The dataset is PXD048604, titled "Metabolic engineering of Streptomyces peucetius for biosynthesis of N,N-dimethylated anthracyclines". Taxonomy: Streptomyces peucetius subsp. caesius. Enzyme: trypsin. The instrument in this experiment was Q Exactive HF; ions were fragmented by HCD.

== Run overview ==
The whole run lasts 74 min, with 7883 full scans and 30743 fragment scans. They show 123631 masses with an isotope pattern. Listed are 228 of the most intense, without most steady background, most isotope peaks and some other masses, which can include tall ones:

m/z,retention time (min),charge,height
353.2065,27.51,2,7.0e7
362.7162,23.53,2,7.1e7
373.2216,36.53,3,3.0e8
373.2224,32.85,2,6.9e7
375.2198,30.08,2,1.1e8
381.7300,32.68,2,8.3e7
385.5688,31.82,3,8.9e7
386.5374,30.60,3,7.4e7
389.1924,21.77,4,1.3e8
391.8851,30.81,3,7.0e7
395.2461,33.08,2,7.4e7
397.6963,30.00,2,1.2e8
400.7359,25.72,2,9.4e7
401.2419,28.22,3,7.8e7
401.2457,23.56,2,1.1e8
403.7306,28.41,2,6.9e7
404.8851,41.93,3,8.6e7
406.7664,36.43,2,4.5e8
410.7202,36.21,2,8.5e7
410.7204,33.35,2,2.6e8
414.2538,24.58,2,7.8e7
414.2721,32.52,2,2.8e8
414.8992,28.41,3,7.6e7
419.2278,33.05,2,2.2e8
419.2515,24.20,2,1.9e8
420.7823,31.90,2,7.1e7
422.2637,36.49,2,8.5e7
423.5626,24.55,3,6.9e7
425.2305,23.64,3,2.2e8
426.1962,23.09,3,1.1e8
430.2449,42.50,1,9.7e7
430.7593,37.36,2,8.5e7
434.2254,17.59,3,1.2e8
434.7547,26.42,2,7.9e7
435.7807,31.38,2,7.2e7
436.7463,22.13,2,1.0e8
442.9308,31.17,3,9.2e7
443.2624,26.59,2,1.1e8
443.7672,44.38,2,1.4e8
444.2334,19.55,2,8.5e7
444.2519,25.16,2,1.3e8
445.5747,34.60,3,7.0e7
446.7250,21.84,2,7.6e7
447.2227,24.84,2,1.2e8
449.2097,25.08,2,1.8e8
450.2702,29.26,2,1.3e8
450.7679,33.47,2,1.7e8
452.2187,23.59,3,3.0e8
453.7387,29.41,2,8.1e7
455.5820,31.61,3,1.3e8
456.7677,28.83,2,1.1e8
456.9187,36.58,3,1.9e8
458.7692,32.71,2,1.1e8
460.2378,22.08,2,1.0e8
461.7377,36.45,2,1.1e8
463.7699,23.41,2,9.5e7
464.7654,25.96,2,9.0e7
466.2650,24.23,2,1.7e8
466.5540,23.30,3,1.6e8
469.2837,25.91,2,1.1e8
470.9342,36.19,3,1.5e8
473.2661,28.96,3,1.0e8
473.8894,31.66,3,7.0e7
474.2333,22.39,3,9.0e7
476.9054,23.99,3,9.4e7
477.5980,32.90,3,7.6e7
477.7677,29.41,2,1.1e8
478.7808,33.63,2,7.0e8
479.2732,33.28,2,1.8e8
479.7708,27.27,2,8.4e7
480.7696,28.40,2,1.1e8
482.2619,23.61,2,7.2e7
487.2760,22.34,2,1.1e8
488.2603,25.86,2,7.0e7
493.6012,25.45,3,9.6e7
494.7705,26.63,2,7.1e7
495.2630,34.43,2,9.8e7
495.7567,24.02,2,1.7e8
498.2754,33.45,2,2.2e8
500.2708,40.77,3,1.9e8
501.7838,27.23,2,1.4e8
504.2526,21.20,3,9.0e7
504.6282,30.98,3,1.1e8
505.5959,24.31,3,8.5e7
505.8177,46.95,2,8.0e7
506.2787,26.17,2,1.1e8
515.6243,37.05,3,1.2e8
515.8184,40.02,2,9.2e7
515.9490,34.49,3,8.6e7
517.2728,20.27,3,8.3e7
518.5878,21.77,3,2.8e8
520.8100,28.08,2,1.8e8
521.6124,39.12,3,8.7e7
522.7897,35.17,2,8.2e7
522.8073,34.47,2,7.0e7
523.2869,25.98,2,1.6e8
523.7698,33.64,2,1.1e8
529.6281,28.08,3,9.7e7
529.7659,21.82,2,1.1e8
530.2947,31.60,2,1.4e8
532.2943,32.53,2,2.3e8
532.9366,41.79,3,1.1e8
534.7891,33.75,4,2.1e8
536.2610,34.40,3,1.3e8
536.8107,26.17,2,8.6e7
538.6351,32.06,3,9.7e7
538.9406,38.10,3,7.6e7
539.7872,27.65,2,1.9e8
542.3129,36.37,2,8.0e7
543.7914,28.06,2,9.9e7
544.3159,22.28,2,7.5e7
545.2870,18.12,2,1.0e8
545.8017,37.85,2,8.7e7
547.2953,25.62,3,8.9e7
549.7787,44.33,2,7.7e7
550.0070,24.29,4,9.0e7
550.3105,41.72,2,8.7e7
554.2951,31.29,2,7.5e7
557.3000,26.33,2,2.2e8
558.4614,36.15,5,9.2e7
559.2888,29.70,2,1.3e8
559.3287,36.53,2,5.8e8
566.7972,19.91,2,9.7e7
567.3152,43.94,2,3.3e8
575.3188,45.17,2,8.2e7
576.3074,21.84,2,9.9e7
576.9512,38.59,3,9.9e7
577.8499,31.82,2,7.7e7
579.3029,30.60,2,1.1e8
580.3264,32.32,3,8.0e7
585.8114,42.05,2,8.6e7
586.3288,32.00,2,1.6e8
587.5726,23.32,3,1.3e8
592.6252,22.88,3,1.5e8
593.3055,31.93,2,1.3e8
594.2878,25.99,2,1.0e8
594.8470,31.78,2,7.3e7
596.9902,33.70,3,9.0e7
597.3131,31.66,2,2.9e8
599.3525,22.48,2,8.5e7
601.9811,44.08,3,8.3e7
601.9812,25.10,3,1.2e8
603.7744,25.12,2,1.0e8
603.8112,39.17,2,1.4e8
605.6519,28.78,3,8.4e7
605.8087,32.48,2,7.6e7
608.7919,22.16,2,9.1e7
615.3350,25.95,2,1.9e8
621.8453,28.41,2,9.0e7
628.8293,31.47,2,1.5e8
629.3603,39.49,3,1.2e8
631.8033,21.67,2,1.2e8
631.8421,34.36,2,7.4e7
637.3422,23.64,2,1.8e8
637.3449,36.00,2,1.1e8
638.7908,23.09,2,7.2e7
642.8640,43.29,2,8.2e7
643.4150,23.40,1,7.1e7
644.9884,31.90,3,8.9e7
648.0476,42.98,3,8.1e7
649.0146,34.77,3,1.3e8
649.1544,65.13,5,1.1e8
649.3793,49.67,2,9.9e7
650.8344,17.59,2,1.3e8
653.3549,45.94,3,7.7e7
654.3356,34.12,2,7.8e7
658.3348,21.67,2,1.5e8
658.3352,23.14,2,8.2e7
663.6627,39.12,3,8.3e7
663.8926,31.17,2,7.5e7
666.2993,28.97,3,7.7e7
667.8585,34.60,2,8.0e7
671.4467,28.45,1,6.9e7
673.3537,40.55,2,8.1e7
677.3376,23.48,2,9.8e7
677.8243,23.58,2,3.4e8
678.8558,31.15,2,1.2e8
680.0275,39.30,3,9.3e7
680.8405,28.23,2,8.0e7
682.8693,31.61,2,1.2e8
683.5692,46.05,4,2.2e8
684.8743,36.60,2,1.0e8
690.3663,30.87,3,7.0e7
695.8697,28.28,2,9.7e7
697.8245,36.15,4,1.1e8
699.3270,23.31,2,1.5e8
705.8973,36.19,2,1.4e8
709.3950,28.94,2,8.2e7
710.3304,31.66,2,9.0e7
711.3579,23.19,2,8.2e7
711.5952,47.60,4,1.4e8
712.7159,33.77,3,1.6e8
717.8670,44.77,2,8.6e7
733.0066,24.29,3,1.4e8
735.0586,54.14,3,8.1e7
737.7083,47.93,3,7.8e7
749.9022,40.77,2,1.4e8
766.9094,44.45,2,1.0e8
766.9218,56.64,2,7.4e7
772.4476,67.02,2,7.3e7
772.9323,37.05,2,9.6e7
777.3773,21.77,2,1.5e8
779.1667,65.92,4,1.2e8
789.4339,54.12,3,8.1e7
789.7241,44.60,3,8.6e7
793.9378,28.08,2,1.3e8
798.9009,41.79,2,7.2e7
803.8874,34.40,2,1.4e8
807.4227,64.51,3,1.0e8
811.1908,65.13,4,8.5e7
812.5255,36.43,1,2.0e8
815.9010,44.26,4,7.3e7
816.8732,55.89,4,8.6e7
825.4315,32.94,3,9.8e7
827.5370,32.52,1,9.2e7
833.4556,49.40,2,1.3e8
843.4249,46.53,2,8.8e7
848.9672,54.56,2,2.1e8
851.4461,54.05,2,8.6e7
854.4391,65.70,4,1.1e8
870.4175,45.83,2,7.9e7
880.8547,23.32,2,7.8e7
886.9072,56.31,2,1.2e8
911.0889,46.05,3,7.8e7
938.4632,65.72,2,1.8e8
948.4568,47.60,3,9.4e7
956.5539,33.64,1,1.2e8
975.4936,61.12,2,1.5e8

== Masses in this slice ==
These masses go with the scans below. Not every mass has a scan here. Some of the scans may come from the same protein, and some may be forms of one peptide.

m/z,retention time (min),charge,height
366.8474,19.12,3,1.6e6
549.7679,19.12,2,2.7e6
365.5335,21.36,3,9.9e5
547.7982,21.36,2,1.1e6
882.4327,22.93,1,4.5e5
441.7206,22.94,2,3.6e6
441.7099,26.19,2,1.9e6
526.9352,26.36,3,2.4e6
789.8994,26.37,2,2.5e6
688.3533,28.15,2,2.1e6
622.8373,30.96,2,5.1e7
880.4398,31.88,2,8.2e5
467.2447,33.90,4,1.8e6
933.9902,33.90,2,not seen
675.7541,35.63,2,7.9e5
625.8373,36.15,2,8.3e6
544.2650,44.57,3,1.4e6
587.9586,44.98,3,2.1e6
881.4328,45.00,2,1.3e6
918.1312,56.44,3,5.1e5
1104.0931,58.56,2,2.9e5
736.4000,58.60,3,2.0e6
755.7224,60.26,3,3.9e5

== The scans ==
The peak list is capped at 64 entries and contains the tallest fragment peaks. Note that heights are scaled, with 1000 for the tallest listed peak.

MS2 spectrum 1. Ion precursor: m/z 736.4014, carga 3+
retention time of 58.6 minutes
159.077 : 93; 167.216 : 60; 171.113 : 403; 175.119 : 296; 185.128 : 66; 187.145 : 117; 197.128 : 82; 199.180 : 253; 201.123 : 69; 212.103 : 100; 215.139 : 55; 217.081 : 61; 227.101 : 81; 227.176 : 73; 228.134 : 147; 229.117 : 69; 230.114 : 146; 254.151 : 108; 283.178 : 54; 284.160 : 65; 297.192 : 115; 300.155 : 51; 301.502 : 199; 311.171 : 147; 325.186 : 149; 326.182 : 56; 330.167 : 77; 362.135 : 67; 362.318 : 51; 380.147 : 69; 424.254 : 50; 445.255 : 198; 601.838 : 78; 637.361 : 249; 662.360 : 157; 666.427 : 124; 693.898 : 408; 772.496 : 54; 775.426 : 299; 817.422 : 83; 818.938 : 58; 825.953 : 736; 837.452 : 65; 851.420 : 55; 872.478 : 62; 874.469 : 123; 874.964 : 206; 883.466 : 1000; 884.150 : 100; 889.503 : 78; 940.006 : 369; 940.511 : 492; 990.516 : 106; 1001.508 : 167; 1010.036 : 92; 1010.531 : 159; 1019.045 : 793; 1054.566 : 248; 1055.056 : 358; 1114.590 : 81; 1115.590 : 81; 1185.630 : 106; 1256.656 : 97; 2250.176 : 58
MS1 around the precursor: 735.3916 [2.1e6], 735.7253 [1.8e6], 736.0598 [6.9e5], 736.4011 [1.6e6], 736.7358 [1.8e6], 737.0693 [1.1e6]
Annotated peaks:
175.119  y(1)
662.360  y(5)
889.503  y(7)
445.255  y(7)^2
601.838  y(10)^2
637.361  y(11)^2
693.898  y(12)^2
775.426  y(13)^2
825.953  y(14)^2
883.466  y(15)^2
940.006  y(16)^2
1019.045  y(18)^2
1054.566  y(19)^2
171.113  b(2)
228.134  b(3)
872.478  y(7)-NH3
1001.508  y(8)-NH3
1185.630  y(10)-NH3
874.469  y(15)-H2O^2
1010.036  y(18)-H2O^2
1010.531  y(18)-NH3^2
311.171  b(4)-H2O
424.254  b(5)-H2O
159.077  internal-GT
185.128  internal-LA
187.145  internal-TL-CO
197.128  internal-TL-H2O
201.123  internal-LD-CO
212.103  internal-AGT-H2O
215.139  internal-TL
217.081  internal-DT
229.117  internal-LD
230.114  internal-AGT
325.186  internal-PQV
330.167  internal-TLD
362.135  internal-DTY-H2O
380.147  internal-DTY
874.964  y(15)-H2O^2 isotope
940.511  y(16)^2 isotope
Leading candidate: VAGTLDTYLAAIEARPQVYR - 0.99
From: TetR/AcrR family transcriptional regulator (OGH68_04590, A0ABY6I1H1)

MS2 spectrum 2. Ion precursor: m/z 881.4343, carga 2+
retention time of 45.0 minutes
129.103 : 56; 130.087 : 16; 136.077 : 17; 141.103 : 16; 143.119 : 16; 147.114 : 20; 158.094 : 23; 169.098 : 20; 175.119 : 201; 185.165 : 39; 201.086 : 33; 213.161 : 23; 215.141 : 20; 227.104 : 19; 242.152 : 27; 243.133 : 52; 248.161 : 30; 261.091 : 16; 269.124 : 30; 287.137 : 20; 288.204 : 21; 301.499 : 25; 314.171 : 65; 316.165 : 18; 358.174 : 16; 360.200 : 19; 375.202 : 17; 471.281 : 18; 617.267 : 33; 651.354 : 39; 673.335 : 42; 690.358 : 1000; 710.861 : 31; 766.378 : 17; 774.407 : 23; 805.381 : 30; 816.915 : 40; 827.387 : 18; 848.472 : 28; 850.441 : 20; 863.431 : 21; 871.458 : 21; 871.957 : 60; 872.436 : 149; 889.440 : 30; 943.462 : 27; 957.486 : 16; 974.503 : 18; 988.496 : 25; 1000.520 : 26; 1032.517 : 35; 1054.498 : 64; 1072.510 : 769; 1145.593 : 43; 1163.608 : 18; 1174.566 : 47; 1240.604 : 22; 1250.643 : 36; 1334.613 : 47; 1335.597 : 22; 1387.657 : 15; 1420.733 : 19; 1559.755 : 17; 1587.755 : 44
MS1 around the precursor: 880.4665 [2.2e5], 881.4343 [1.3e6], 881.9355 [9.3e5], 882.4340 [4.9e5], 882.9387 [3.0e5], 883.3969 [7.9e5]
Annotated peaks:
175.119  y(1)
375.202  y(3)
690.358  y(6)
805.381  y(7)
1032.517  y(9)
1145.593  y(10)
651.354  y(11)^2
816.915  y(14)^2
201.086  b(2)
617.267  b(5)
957.486  b(8)
1072.510  b(9)
1240.604  b(11)
1387.657  b(12)
1587.755  b(14)
158.094  y(1)-NH3
287.137  y(2)-NH3
358.174  y(3)-NH3
673.335  y(6)-NH3
827.387  b(7)-NH3
1054.498  b(9)-H2O
1559.755  a(14)
872.436  parent-H2O^2
141.103  internal-PA-CO
169.098  internal-PA
261.091  internal-ME
316.165  internal-PAF
Leading candidate: EAMERLNIDPAFAER - 0.99

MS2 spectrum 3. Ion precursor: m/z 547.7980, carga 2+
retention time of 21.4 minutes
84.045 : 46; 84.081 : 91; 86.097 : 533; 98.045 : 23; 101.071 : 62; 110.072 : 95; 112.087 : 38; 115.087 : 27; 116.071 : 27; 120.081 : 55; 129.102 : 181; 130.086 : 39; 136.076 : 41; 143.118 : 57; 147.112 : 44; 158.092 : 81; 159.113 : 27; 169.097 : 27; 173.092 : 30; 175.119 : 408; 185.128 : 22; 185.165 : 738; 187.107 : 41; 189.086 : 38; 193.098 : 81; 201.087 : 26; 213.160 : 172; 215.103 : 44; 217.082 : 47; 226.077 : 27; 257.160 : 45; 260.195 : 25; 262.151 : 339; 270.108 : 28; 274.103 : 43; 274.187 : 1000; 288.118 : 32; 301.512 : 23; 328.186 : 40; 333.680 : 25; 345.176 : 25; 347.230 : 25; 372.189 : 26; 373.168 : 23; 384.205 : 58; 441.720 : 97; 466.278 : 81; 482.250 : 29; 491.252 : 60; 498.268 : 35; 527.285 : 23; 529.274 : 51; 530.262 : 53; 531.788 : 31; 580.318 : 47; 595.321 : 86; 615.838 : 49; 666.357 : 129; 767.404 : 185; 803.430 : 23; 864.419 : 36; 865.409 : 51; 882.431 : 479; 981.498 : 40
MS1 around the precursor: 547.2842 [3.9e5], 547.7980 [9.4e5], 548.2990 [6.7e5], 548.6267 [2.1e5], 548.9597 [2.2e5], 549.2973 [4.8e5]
Annotated peaks:
175.119  y(1)
466.278  y(3)
595.321  y(4)
666.357  y(5)
333.680  y(5)^2
767.404  y(6)
384.205  y(6)^2
882.431  y(7)
441.720  y(7)^2
981.498  y(8)
491.252  y(8)^2
213.160  b(2)
328.186  b(3)
158.092  y(1)-NH3
864.419  y(7)-H2O
865.409  y(7)-NH3
482.250  y(8)-H2O^2
185.165  a(2)
173.092  internal-TA
187.107  internal-VD-CO
189.086  internal-DT-CO
201.087  internal-AE
215.103  internal-VD
217.082  internal-DT
270.108  internal-DTA-H2O
288.118  internal-DTA
84.045  imm(E-H2O)
84.081  imm(K-NH3)
86.097  imm(L/I)
112.087  imm(R-NH3)
136.076  imm(Y)
Leading candidate: LVDTAEYKR - 0.99
From: Glutamine-dependent NAD(+) synthetase (nadE, A0ABY6I461)

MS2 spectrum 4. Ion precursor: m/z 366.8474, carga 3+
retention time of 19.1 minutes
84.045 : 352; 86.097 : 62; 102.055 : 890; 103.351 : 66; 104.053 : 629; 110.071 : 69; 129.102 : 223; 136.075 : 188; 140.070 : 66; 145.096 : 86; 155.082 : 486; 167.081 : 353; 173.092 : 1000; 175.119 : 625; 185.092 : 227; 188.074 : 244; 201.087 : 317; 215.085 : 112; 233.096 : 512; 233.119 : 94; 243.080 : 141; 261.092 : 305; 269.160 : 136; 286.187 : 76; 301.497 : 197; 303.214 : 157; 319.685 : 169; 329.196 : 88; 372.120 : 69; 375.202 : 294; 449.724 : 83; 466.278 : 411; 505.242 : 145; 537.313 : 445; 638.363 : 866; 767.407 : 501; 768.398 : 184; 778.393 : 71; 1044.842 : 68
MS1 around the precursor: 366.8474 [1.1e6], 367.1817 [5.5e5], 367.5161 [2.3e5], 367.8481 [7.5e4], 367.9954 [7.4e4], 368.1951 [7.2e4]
Annotated peaks:
175.119  y(1)
303.214  y(2)
466.278  y(3)
537.313  y(4)
269.160  y(4)^2
638.363  y(5)
319.685  y(5)^2
767.407  y(6)
449.724  y(7)^2
201.087  b(2)
286.187  y(2)-NH3
375.202  y(6)-H2O^2
505.242  y(8)-H2O^2
173.092  a(2)
233.096  internal-EM-CO
243.080  internal-EM-H2O
261.092  internal-EM
84.045  imm(E-H2O)
102.055  imm(E)
104.053  imm(M)
136.075  imm(Y)
Leading candidate: AEMETAYKR - 0.99

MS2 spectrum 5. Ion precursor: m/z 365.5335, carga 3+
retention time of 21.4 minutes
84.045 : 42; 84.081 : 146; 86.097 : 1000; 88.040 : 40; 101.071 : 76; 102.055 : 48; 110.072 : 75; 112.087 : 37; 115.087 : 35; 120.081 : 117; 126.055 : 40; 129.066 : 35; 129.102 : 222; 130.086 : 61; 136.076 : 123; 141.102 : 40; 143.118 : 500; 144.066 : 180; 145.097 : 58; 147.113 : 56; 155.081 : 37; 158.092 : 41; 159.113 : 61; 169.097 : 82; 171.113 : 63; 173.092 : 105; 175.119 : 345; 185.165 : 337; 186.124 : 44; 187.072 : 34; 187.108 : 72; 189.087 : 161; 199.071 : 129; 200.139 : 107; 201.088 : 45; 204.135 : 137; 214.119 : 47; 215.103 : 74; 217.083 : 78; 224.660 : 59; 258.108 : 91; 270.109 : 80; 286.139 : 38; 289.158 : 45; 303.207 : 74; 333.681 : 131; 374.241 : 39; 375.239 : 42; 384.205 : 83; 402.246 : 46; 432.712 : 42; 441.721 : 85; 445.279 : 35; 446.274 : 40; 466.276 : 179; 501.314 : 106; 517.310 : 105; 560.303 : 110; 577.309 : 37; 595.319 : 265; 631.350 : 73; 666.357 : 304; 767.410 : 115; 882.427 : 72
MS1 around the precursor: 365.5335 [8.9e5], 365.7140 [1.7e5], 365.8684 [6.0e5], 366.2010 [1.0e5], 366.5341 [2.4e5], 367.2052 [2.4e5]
Same neutral mass as scan 3, at another charge and at about the same time. The peaks in common include scan 3's y(3), y(4), y(5), y(5)^2, y(6), y(6)^2, y(7) and y(7)^2.
Annotated peaks:
175.119  y(1)
466.276  y(3)
595.319  y(4)
666.357  y(5)
333.681  y(5)^2
767.410  y(6)
384.205  y(6)^2
882.427  y(7)
441.721  y(7)^2
158.092  y(1)-NH3
577.309  y(4)-H2O
289.158  y(4)-H2O^2
432.712  y(7)-H2O^2
185.165  a(2)
145.097  internal-TA-CO
155.081  internal-TA-H2O
173.092  internal-TA
187.108  internal-VD-CO
189.087  internal-DT-CO
199.071  internal-DT-H2O
201.088  internal-AE
215.103  internal-VD
217.083  internal-DT
84.045  imm(E-H2O)
84.081  imm(K-NH3)
86.097  imm(L/I)
88.040  imm(D)
102.055  imm(E)
112.087  imm(R-NH3)
136.076  imm(Y)
Leading candidate: LVDTAEYKR - 0.99
From: Glutamine-dependent NAD(+) synthetase (nadE, A0ABY6I461)

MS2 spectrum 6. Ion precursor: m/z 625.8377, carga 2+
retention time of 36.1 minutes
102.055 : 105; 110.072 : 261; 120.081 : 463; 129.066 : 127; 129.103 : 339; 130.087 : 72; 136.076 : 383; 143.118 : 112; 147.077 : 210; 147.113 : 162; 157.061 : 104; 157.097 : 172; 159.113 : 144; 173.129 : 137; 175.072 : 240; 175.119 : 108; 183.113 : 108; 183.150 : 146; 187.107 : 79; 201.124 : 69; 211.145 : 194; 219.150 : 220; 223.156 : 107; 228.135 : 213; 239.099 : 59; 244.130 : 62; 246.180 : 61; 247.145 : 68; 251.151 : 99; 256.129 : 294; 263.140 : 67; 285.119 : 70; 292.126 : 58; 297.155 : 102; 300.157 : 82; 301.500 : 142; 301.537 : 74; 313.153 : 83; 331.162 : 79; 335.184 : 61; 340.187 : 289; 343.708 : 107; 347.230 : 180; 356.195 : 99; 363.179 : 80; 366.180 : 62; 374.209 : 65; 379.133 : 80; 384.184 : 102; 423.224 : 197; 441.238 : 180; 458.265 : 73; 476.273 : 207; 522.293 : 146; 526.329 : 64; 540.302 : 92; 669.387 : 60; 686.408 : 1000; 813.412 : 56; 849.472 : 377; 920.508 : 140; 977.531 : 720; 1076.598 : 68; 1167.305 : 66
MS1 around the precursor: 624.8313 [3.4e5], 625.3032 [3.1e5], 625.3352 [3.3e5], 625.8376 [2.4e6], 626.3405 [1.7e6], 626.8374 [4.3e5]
Annotated peaks: none made
Leading candidate: none found

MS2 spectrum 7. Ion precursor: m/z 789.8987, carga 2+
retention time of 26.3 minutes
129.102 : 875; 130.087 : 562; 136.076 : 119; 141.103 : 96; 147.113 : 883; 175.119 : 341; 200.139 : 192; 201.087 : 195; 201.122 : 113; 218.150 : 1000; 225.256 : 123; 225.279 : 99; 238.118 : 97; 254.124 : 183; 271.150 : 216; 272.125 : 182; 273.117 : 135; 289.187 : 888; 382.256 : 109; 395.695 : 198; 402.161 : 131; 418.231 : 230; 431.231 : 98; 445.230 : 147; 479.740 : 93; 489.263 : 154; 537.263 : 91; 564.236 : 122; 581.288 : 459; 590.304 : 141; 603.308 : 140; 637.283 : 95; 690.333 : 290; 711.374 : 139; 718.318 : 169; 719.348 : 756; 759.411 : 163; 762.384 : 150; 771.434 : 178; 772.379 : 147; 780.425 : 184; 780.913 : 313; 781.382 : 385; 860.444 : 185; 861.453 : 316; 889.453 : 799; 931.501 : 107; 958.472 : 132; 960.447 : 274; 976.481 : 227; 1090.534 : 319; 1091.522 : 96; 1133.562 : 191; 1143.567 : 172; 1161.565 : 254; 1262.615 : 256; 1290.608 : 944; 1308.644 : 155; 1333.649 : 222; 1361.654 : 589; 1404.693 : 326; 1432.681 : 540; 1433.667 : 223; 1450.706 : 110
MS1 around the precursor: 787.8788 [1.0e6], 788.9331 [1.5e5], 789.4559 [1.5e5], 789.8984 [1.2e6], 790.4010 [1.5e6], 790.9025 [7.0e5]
Annotated peaks:
147.113  y(1)
218.150  y(2)
289.187  y(3)
418.231  y(4)
489.263  y(5)
603.308  y(6)
860.444  y(9)
1308.644  y(13)
271.150  b(2)
590.304  b(5)
719.348  b(6)
395.695  b(7)^2
889.453  b(8)
445.230  b(8)^2
976.481  b(9)
1090.534  b(10)
1161.565  b(11)
581.288  b(11)^2
1290.608  b(12)
1361.654  b(13)
1432.681  b(14)
129.102  y(1)-H2O
130.087  y(1)-NH3
200.139  y(2)-H2O
201.122  y(2)-NH3
254.124  b(2)-NH3
772.379  b(7)-H2O
958.472  b(9)-H2O
479.740  b(9)-H2O^2
1143.567  b(11)-H2O
861.453  a(8)
1133.562  a(11)
1262.615  a(12)
1333.649  a(13)
1404.693  a(14)
781.382  parent-NH3^2
201.087  internal-EA
272.125  internal-AEA
273.117  internal-SNA
402.161  internal-SNAE
136.076  imm(Y)
Leading candidate: NRYGVEAVSNAEAAK - 0.99

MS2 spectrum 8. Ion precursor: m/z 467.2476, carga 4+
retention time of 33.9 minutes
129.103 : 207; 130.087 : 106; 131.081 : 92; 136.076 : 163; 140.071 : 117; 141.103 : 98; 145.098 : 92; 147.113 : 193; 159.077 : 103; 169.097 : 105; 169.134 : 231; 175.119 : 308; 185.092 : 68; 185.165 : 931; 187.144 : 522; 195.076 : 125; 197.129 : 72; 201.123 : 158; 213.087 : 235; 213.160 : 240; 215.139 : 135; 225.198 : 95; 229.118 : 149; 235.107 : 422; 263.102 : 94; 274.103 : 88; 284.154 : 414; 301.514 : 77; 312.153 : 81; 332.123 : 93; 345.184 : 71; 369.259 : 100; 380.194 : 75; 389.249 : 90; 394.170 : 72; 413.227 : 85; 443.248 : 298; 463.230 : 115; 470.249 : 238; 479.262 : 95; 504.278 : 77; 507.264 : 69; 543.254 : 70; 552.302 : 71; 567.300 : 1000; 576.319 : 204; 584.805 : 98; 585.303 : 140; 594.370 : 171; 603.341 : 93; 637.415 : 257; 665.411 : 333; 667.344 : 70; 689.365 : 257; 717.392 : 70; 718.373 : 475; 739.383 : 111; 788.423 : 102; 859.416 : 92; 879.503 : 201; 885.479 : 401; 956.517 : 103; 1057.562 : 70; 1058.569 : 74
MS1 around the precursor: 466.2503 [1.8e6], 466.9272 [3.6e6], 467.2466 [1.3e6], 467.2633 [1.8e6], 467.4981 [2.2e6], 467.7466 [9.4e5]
Annotated peaks:
175.119  y(1)
413.227  y(3)
470.249  y(4)
567.300  y(5)
284.154  y(5)^2
213.160  b(2)
369.259  b(3)
594.370  b(5)
665.411  b(6)
879.503  b(8)
718.373  b(14)-H2O^2
185.165  a(2)
637.415  a(6)
274.103  internal-SAD
Leading candidate: VLRPQAVDFSADPGTHR - 0.99

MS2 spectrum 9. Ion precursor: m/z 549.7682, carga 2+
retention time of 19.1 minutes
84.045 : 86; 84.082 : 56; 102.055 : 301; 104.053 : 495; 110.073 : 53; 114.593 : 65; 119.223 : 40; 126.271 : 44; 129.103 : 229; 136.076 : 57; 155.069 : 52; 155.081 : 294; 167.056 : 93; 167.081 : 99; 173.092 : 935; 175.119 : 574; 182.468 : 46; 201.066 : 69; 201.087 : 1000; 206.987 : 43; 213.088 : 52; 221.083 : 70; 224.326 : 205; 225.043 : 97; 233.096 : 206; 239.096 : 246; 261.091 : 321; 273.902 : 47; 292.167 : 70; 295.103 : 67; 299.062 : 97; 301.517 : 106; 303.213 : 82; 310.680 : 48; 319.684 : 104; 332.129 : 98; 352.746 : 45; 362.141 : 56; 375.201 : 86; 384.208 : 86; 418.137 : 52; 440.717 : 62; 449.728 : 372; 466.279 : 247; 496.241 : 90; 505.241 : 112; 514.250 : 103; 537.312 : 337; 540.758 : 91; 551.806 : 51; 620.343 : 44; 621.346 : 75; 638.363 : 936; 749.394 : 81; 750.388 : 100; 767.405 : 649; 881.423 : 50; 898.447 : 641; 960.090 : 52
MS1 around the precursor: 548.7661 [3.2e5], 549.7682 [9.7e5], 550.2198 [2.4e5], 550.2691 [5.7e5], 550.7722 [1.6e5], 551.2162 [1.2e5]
The same neutral mass as scan 4, in a different charge state and at about the same time. Recurring here: that scan's y(1), y(2), y(3), y(4), y(5), y(5)^2, y(6) and y(7)^2.
Annotated peaks:
175.119  y(1)
303.213  y(2)
466.279  y(3)
537.312  y(4)
638.363  y(5)
319.684  y(5)^2
767.405  y(6)
384.208  y(6)^2
898.447  y(7)
449.728  y(7)^2
514.250  y(8)^2
201.087  b(2)
332.129  b(3)
621.346  y(5)-NH3
310.680  y(5)-H2O^2
749.394  y(6)-H2O
750.388  y(6)-NH3
375.201  y(6)-H2O^2
881.423  y(7)-NH3
440.717  y(7)-H2O^2
505.241  y(8)-H2O^2
173.092  a(2)
540.758  parent-H2O^2
233.096  internal-EM-CO
261.091  internal-EM
292.167  internal-YK
362.141  internal-MET
84.045  imm(E-H2O)
84.082  imm(K-NH3)
102.055  imm(E)
104.053  imm(M)
136.076  imm(Y)
Leading candidate: AEMETAYKR - 0.99

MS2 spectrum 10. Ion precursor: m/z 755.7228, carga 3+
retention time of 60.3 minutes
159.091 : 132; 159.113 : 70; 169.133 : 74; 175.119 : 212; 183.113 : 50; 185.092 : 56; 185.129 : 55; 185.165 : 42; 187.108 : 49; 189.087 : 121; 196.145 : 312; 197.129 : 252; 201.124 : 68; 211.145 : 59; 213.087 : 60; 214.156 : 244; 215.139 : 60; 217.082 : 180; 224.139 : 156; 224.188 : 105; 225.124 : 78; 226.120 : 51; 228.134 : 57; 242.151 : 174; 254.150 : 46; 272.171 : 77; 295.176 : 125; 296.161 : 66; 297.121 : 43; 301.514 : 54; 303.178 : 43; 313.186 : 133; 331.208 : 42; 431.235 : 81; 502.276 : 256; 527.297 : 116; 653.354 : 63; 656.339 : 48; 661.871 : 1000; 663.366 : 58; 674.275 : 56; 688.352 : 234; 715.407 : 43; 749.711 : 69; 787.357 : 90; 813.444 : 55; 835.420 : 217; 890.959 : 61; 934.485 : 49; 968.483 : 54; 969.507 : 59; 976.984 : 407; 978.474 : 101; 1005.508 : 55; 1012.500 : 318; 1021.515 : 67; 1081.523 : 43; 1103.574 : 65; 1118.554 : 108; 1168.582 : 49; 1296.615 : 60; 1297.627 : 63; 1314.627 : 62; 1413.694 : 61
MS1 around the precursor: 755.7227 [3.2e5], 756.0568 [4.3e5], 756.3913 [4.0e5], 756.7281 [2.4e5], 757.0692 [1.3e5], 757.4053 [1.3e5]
Annotated peaks:
175.119  y(1)
303.178  y(3)
431.235  y(4)
502.276  y(5)
688.352  y(6)
835.420  y(7)
934.485  y(8)
1021.515  y(9)
1168.582  y(10)
1297.627  y(11)
976.984  y(17)^2
1012.500  y(18)^2
242.151  b(2)
313.186  b(3)
968.483  y(17)-NH3^2
224.139  b(2)-H2O
225.124  b(2)-NH3
295.176  b(3)-H2O
296.161  b(3)-NH3
1314.627  b(12)-NH3
1413.694  b(13)-NH3
214.156  a(2)
749.711  parent-H2O^3
159.113  internal-SV-CO
183.113  internal-SL-H2O
185.092  internal-PS
185.129  internal-LA
187.108  internal-SV
201.124  internal-SL
656.339  internal-PSLSRD
159.091  imm(W)
Leading candidate: QLAPSLSRDEFSVFWAQAGR - 0.99

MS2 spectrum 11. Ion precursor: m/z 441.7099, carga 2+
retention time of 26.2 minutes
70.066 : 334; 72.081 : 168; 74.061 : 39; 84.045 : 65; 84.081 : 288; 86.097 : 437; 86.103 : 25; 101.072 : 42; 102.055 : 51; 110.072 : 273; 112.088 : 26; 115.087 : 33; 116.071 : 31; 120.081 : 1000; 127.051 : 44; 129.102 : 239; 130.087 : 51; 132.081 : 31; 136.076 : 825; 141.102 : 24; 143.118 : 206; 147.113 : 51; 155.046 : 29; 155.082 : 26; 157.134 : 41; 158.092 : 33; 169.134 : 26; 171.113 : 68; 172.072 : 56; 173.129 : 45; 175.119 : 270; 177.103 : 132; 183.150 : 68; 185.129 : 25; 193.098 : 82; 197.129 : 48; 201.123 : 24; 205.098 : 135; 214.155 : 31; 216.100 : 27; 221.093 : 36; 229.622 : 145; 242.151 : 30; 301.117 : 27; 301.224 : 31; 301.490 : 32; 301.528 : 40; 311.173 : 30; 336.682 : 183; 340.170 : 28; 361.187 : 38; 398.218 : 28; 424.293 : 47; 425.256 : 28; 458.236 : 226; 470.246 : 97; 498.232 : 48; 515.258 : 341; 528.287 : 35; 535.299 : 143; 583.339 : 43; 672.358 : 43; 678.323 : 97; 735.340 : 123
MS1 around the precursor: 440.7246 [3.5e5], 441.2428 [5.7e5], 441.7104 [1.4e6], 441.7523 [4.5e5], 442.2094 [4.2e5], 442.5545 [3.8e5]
Annotated peaks:
175.119  y(1)
361.187  y(3)
458.236  y(4)
229.622  y(4)^2
515.258  y(5)
678.323  y(6)
735.340  y(7)
205.098  b(2)
158.092  y(1)-NH3
498.232  y(5)-NH3
177.103  a(2)
340.170  a(3)
155.082  internal-GP
193.098  internal-GY-CO
221.093  internal-GY
70.066  imm(P)
84.045  imm(E-H2O)
102.055  imm(E)
112.088  imm(R-NH3)
120.081  imm(F)
136.076  imm(Y)
Leading candidate: FGYGPGER - 0.99

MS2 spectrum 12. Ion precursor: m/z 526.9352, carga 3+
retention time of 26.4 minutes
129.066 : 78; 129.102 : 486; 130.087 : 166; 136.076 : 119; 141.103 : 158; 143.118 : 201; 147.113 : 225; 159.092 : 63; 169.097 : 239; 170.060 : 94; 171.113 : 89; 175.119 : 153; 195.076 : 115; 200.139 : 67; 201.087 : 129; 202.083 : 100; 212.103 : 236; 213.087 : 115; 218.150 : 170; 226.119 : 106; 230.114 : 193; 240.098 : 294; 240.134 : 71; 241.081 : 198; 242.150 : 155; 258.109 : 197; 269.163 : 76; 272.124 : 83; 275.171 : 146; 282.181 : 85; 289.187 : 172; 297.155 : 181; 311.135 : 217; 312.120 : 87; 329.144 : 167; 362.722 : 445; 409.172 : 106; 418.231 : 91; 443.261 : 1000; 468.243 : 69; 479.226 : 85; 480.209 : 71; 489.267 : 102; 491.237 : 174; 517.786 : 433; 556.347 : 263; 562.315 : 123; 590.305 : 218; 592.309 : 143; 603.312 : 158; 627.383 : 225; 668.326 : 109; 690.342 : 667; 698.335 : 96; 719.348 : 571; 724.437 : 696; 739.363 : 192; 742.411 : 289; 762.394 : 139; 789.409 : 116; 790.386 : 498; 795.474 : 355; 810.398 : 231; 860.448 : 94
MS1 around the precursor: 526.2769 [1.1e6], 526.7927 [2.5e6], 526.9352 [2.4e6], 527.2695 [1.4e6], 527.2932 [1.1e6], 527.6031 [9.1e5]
Same neutral mass as scan 7, in a different charge state and at about the same time. Recurring here: that scan's b(6), y(1), y(2), y(3), y(4), y(5), y(6) and y(9).
Annotated peaks:
147.113  y(1)
218.150  y(2)
289.187  y(3)
418.231  y(4)
489.267  y(5)
603.312  y(6)
690.342  y(7)
789.409  y(8)
860.448  y(9)
491.237  b(4)
590.305  b(5)
719.348  b(6)
790.386  b(7)
129.102  y(1)-H2O
130.087  y(1)-NH3
200.139  y(2)-H2O
762.394  a(7)
272.124  internal-AEA
136.076  imm(Y)
Leading candidate: NRYGVEAVSNAEAAK - 0.99
Probably co-isolated: QEAPALPAGAK, charge 2, m/z 526.79; its peaks: b(2) 258.109, y(3) 275.171, b(3) 329.144, y(5) 443.261, y(6) 556.347, y(7) 627.383, y(8) 724.437, y(9) 795.474

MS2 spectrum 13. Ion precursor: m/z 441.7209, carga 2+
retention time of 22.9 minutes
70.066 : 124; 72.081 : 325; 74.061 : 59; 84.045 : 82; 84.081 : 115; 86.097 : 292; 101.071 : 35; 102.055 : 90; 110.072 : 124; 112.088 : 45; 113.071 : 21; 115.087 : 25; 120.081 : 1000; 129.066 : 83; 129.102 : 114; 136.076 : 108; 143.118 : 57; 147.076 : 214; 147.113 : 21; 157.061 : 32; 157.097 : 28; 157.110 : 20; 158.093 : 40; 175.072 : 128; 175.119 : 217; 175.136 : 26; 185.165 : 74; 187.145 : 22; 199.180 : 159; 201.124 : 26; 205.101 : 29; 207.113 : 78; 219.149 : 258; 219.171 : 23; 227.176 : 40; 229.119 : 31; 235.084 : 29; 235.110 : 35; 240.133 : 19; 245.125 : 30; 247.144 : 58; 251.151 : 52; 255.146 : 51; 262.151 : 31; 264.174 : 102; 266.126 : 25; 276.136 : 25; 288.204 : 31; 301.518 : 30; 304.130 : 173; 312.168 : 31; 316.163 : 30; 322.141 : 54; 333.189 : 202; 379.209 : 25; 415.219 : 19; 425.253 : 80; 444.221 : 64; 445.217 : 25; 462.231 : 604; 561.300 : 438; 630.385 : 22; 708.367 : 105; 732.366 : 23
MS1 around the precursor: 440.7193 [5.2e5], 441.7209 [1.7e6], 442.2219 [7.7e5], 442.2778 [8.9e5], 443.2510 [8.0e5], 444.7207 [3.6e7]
Annotated peaks:
175.119  y(1)
262.151  y(2)
333.189  y(3)
462.231  y(4)
561.300  y(5)
708.367  y(6)
175.072  b(2)
322.141  b(3)
157.110  y(1)-H2O
158.093  y(1)-NH3
245.125  y(2)-NH3
316.163  y(3)-NH3
444.221  y(4)-H2O
157.061  b(2)-H2O
304.130  b(3)-H2O
147.076  a(2)
201.124  internal-VE-CO
207.113  internal-SF-CO
219.149  internal-FV-CO
229.119  internal-VE
235.110  internal-SF
247.144  internal-FV
72.081  imm(V)
84.045  imm(E-H2O)
102.055  imm(E)
112.088  imm(R-NH3)
120.081  imm(F)
Leading candidate: SSFVEASR - 0.99
From: Glutamine-dependent NAD(+) synthetase (nadE, A0ABY6I461)

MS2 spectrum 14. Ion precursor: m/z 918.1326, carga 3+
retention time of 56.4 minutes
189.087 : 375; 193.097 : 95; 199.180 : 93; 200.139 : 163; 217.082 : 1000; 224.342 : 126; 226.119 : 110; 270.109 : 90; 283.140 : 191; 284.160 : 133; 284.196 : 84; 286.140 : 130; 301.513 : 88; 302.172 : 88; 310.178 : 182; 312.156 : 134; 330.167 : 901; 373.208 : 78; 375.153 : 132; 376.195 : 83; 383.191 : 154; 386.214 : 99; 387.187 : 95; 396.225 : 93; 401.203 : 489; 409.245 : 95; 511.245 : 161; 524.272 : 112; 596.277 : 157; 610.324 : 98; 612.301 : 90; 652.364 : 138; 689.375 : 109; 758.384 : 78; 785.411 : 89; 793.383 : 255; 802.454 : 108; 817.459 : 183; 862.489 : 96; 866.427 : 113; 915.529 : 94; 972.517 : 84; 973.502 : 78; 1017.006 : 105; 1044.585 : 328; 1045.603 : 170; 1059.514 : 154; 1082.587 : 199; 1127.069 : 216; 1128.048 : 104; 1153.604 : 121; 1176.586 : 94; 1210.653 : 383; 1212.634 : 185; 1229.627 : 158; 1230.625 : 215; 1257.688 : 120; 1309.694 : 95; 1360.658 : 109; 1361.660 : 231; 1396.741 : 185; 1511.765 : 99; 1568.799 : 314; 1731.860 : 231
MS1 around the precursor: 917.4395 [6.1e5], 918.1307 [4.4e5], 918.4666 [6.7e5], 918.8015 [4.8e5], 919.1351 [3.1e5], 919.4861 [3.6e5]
Annotated peaks:
310.178  y(2)
409.245  y(3)
524.272  y(4)
652.364  y(5)
862.489  y(7)
1082.587  y(9)
1153.604  y(10)
1210.653  y(11)
1309.694  y(12)
1396.741  y(13)
1511.765  y(14)
1568.799  y(15)
1731.860  y(16)
866.427  y(16)^2
973.502  y(18)^2
1017.006  y(19)^2
1127.069  y(21)^2
1176.586  y(22)^2
217.082  b(2)
330.167  b(3)
401.203  b(4)
312.156  b(3)-H2O
383.191  b(4)-H2O
189.087  a(2)
302.172  a(3)
373.208  a(4)
284.196  internal-LAV
Leading candidate: SELAVGYSTLYGDSVGAYGPIKDVYK - 0.99
From: Glutamine-dependent NAD(+) synthetase (nadE, A0ABY6I461)

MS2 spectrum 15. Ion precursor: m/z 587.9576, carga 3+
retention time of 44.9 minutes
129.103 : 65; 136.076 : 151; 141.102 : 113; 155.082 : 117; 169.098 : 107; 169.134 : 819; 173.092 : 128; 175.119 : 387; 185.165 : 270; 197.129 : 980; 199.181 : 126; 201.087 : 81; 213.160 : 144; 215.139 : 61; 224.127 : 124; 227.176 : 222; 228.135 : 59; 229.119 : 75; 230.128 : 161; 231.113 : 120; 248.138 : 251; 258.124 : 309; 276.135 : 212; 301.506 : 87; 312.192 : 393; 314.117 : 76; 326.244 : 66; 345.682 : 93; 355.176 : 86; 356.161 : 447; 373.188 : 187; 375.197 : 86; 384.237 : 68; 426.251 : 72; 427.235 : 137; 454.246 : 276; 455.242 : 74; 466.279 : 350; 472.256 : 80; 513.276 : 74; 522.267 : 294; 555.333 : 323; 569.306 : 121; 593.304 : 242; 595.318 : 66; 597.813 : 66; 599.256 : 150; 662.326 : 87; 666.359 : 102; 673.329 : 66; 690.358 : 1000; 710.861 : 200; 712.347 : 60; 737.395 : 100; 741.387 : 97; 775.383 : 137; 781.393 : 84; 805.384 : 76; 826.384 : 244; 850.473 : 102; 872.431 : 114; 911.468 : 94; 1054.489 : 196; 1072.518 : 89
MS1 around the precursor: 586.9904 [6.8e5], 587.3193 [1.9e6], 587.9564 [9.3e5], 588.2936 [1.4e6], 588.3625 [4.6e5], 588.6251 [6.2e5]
Same neutral mass as scan 2, at another charge and at about the same time. The peaks in common include scan 2's b(2), b(9), y(1), y(3), y(6) and y(7).
Annotated peaks:
175.119  y(1)
375.197  y(3)
522.267  y(4)
593.304  y(5)
690.358  y(6)
345.682  y(6)^2
805.384  y(7)
781.393  y(13)^2
201.087  b(2)
1072.518  b(9)
673.329  y(6)-NH3
314.117  b(3)-H2O
599.256  b(5)-H2O
712.347  b(6)-H2O
826.384  b(7)-H2O
173.092  a(2)
384.237  internal-RLN
513.276  internal-ERLN
Leading candidate: EAMERLNIDPAFAER - 0.99

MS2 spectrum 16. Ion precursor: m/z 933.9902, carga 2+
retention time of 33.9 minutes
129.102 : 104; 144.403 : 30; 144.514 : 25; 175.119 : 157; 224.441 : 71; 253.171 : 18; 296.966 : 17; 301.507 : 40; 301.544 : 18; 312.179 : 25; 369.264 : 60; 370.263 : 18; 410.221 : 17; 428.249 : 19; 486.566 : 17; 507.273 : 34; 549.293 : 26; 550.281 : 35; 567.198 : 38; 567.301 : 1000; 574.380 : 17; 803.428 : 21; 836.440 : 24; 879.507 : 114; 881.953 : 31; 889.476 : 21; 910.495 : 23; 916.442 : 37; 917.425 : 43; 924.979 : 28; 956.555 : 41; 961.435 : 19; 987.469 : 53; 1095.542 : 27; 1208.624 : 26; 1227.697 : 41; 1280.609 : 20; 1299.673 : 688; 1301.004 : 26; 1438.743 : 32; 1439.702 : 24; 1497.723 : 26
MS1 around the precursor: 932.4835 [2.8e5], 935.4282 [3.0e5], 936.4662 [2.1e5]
Annotated peaks:
175.119  y(1)
312.179  y(2)
567.301  y(5)
987.469  y(9)
1497.723  y(14)
369.264  b(3)
879.507  b(8)
1299.673  b(12)
549.293  y(5)-H2O
550.281  y(5)-NH3
924.979  parent-NH3^2
Leading candidate: VLRPQAVDFSADPGTHR picked at isotope +1 - 0.90

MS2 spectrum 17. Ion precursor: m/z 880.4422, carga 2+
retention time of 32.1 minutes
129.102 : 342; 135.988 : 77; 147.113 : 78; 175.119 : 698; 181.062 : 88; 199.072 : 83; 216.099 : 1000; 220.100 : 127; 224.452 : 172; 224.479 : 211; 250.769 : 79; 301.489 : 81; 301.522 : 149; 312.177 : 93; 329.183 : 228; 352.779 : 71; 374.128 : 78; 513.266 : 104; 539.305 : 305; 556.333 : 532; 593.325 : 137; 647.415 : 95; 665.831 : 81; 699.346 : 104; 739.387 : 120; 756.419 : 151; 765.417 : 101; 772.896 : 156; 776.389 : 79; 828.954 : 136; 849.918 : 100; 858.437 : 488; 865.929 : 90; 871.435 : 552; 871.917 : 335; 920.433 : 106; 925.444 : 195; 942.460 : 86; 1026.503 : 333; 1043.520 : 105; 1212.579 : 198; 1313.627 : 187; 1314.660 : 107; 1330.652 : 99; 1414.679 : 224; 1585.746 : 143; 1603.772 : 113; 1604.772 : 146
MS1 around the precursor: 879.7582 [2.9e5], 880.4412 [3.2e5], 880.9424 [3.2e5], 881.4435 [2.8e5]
Annotated peaks:
175.119  y(1)
556.333  y(4)
756.419  y(6)
1043.520  y(9)
1330.652  y(11)
665.831  y(11)^2
772.896  y(13)^2
216.099  b(2)
329.183  b(3)
539.305  y(4)-NH3
739.387  y(6)-NH3
925.444  y(8)-NH3
1026.503  y(9)-NH3
1212.579  y(10)-NH3
1313.627  y(11)-NH3
1414.679  y(12)-NH3
199.072  b(2)-NH3
513.266  b(5)-H2O
699.346  b(6)-H2O
871.435  parent-H2O^2
Leading candidate: SQITTWTGEAEPQRR - 0.99
From: Long-chain fatty acid--CoA ligase (OGH68_18120, A0ABY6IBG2)

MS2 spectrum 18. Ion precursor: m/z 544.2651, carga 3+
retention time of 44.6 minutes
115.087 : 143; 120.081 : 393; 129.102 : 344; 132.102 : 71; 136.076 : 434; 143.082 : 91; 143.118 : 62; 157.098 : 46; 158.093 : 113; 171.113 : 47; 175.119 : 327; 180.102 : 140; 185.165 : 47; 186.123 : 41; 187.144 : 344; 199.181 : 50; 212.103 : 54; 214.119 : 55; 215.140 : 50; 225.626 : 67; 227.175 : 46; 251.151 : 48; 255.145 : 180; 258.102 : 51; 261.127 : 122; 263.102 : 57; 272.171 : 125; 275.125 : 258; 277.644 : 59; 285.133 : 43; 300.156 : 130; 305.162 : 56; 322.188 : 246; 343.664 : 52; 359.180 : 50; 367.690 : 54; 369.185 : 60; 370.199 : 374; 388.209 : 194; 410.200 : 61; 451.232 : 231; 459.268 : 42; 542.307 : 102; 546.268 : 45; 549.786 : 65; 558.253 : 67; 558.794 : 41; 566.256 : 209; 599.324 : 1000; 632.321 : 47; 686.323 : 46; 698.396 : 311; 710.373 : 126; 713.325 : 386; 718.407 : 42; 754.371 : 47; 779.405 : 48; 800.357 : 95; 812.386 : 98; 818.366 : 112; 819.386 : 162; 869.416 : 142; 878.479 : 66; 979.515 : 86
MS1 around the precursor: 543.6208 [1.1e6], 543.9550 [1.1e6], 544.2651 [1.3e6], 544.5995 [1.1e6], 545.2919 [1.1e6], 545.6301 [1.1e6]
Annotated peaks:
175.119  y(1)
322.188  y(2)
451.232  y(3)
566.256  y(4)
713.325  y(5)
812.386  y(6)
869.416  y(7)
275.125  b(2)
388.209  b(3)
300.156  b(5)^2
819.386  b(7)
410.200  b(7)^2
158.093  y(1)-NH3
305.162  y(2)-NH3
370.199  b(3)-H2O
129.102  internal-GV-CO
157.098  internal-GV
212.103  internal-PN
251.151  internal-HL
263.102  internal-FD
120.081  imm(F)
136.076  imm(Y)
Leading candidate: HHLPNYGVFDEFR - 0.99
From: Glutamine-dependent NAD(+) synthetase (nadE, A0ABY6I461)
Probably co-isolated: LM[Oxidation]LGDGTNIVGGVNPR, charge 3, m/z 543.62; its peaks: b(2) 261.127, y(2) 272.171, y(5) 542.307, y(6) 599.324, y(7) 698.396, b(8) 818.366

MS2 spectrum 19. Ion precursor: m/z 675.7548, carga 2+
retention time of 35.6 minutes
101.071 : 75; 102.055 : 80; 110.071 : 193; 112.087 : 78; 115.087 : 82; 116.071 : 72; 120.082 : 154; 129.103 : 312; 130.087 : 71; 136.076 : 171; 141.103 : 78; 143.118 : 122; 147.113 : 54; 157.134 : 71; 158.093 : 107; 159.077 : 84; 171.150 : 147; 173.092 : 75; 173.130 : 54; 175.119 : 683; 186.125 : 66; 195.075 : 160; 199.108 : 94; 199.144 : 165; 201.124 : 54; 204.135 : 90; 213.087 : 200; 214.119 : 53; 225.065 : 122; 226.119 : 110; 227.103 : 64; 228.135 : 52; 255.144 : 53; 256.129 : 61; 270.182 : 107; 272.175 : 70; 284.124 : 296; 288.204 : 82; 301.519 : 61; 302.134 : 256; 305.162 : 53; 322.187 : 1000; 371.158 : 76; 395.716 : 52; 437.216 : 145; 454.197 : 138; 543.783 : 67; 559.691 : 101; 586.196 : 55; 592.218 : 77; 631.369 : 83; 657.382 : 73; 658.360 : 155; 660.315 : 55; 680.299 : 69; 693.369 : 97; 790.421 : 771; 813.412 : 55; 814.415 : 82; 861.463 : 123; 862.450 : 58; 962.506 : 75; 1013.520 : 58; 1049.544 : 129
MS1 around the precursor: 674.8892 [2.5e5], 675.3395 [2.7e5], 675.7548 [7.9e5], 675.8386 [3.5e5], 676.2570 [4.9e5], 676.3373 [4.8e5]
Annotated peaks: none made
Leading candidate: none found

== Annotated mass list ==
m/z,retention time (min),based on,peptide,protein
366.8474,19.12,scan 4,AEMETAYKR,-
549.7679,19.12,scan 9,AEMETAYKR,-
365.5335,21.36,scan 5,LVDTAEYKR,nadE
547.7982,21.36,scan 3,LVDTAEYKR,nadE
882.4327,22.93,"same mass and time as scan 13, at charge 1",SSFVEASR,nadE
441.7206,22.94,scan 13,SSFVEASR,nadE
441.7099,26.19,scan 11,FGYGPGER,-
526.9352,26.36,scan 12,NRYGVEAVSNAEAAK,-
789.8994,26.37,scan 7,NRYGVEAVSNAEAAK,-
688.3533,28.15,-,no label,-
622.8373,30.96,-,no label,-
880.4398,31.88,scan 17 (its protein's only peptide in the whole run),SQITTWTGEAEPQRR,Long-chain fatty acid--CoA ligase (A0ABY6IBG2) (rests on one peptide)
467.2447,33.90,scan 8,VLRPQAVDFSADPGTHR,-
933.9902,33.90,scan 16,VLRPQAVDFSADPGTHR picked at isotope +1,-
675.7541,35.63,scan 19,no label,-
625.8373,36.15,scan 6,no label,-
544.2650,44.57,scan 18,HHLPNYGVFDEFR,nadE
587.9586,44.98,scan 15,EAMERLNIDPAFAER,-
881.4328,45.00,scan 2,EAMERLNIDPAFAER,-
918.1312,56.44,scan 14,SELAVGYSTLYGDSVGAYGPIKDVYK,nadE
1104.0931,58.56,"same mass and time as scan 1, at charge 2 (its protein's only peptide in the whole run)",VAGTLDTYLAAIEARPQVYR,TetR/AcrR family transcriptional regulator (A0ABY6I1H1) (rests on one peptide)
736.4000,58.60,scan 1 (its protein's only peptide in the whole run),VAGTLDTYLAAIEARPQVYR,TetR/AcrR family transcriptional regulator (A0ABY6I1H1) (rests on one peptide)
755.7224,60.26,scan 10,QLAPSLSRDEFSVFWAQAGR,-

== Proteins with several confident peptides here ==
- Scans 3, 5, 13, 14 and 18: 4 peptides of Glutamine-dependent NAD(+) synthetase (nadE, A0ABY6I461). These scans cover residues 59-66, 127-139, 436-461 and 546-554 of its 588 residues.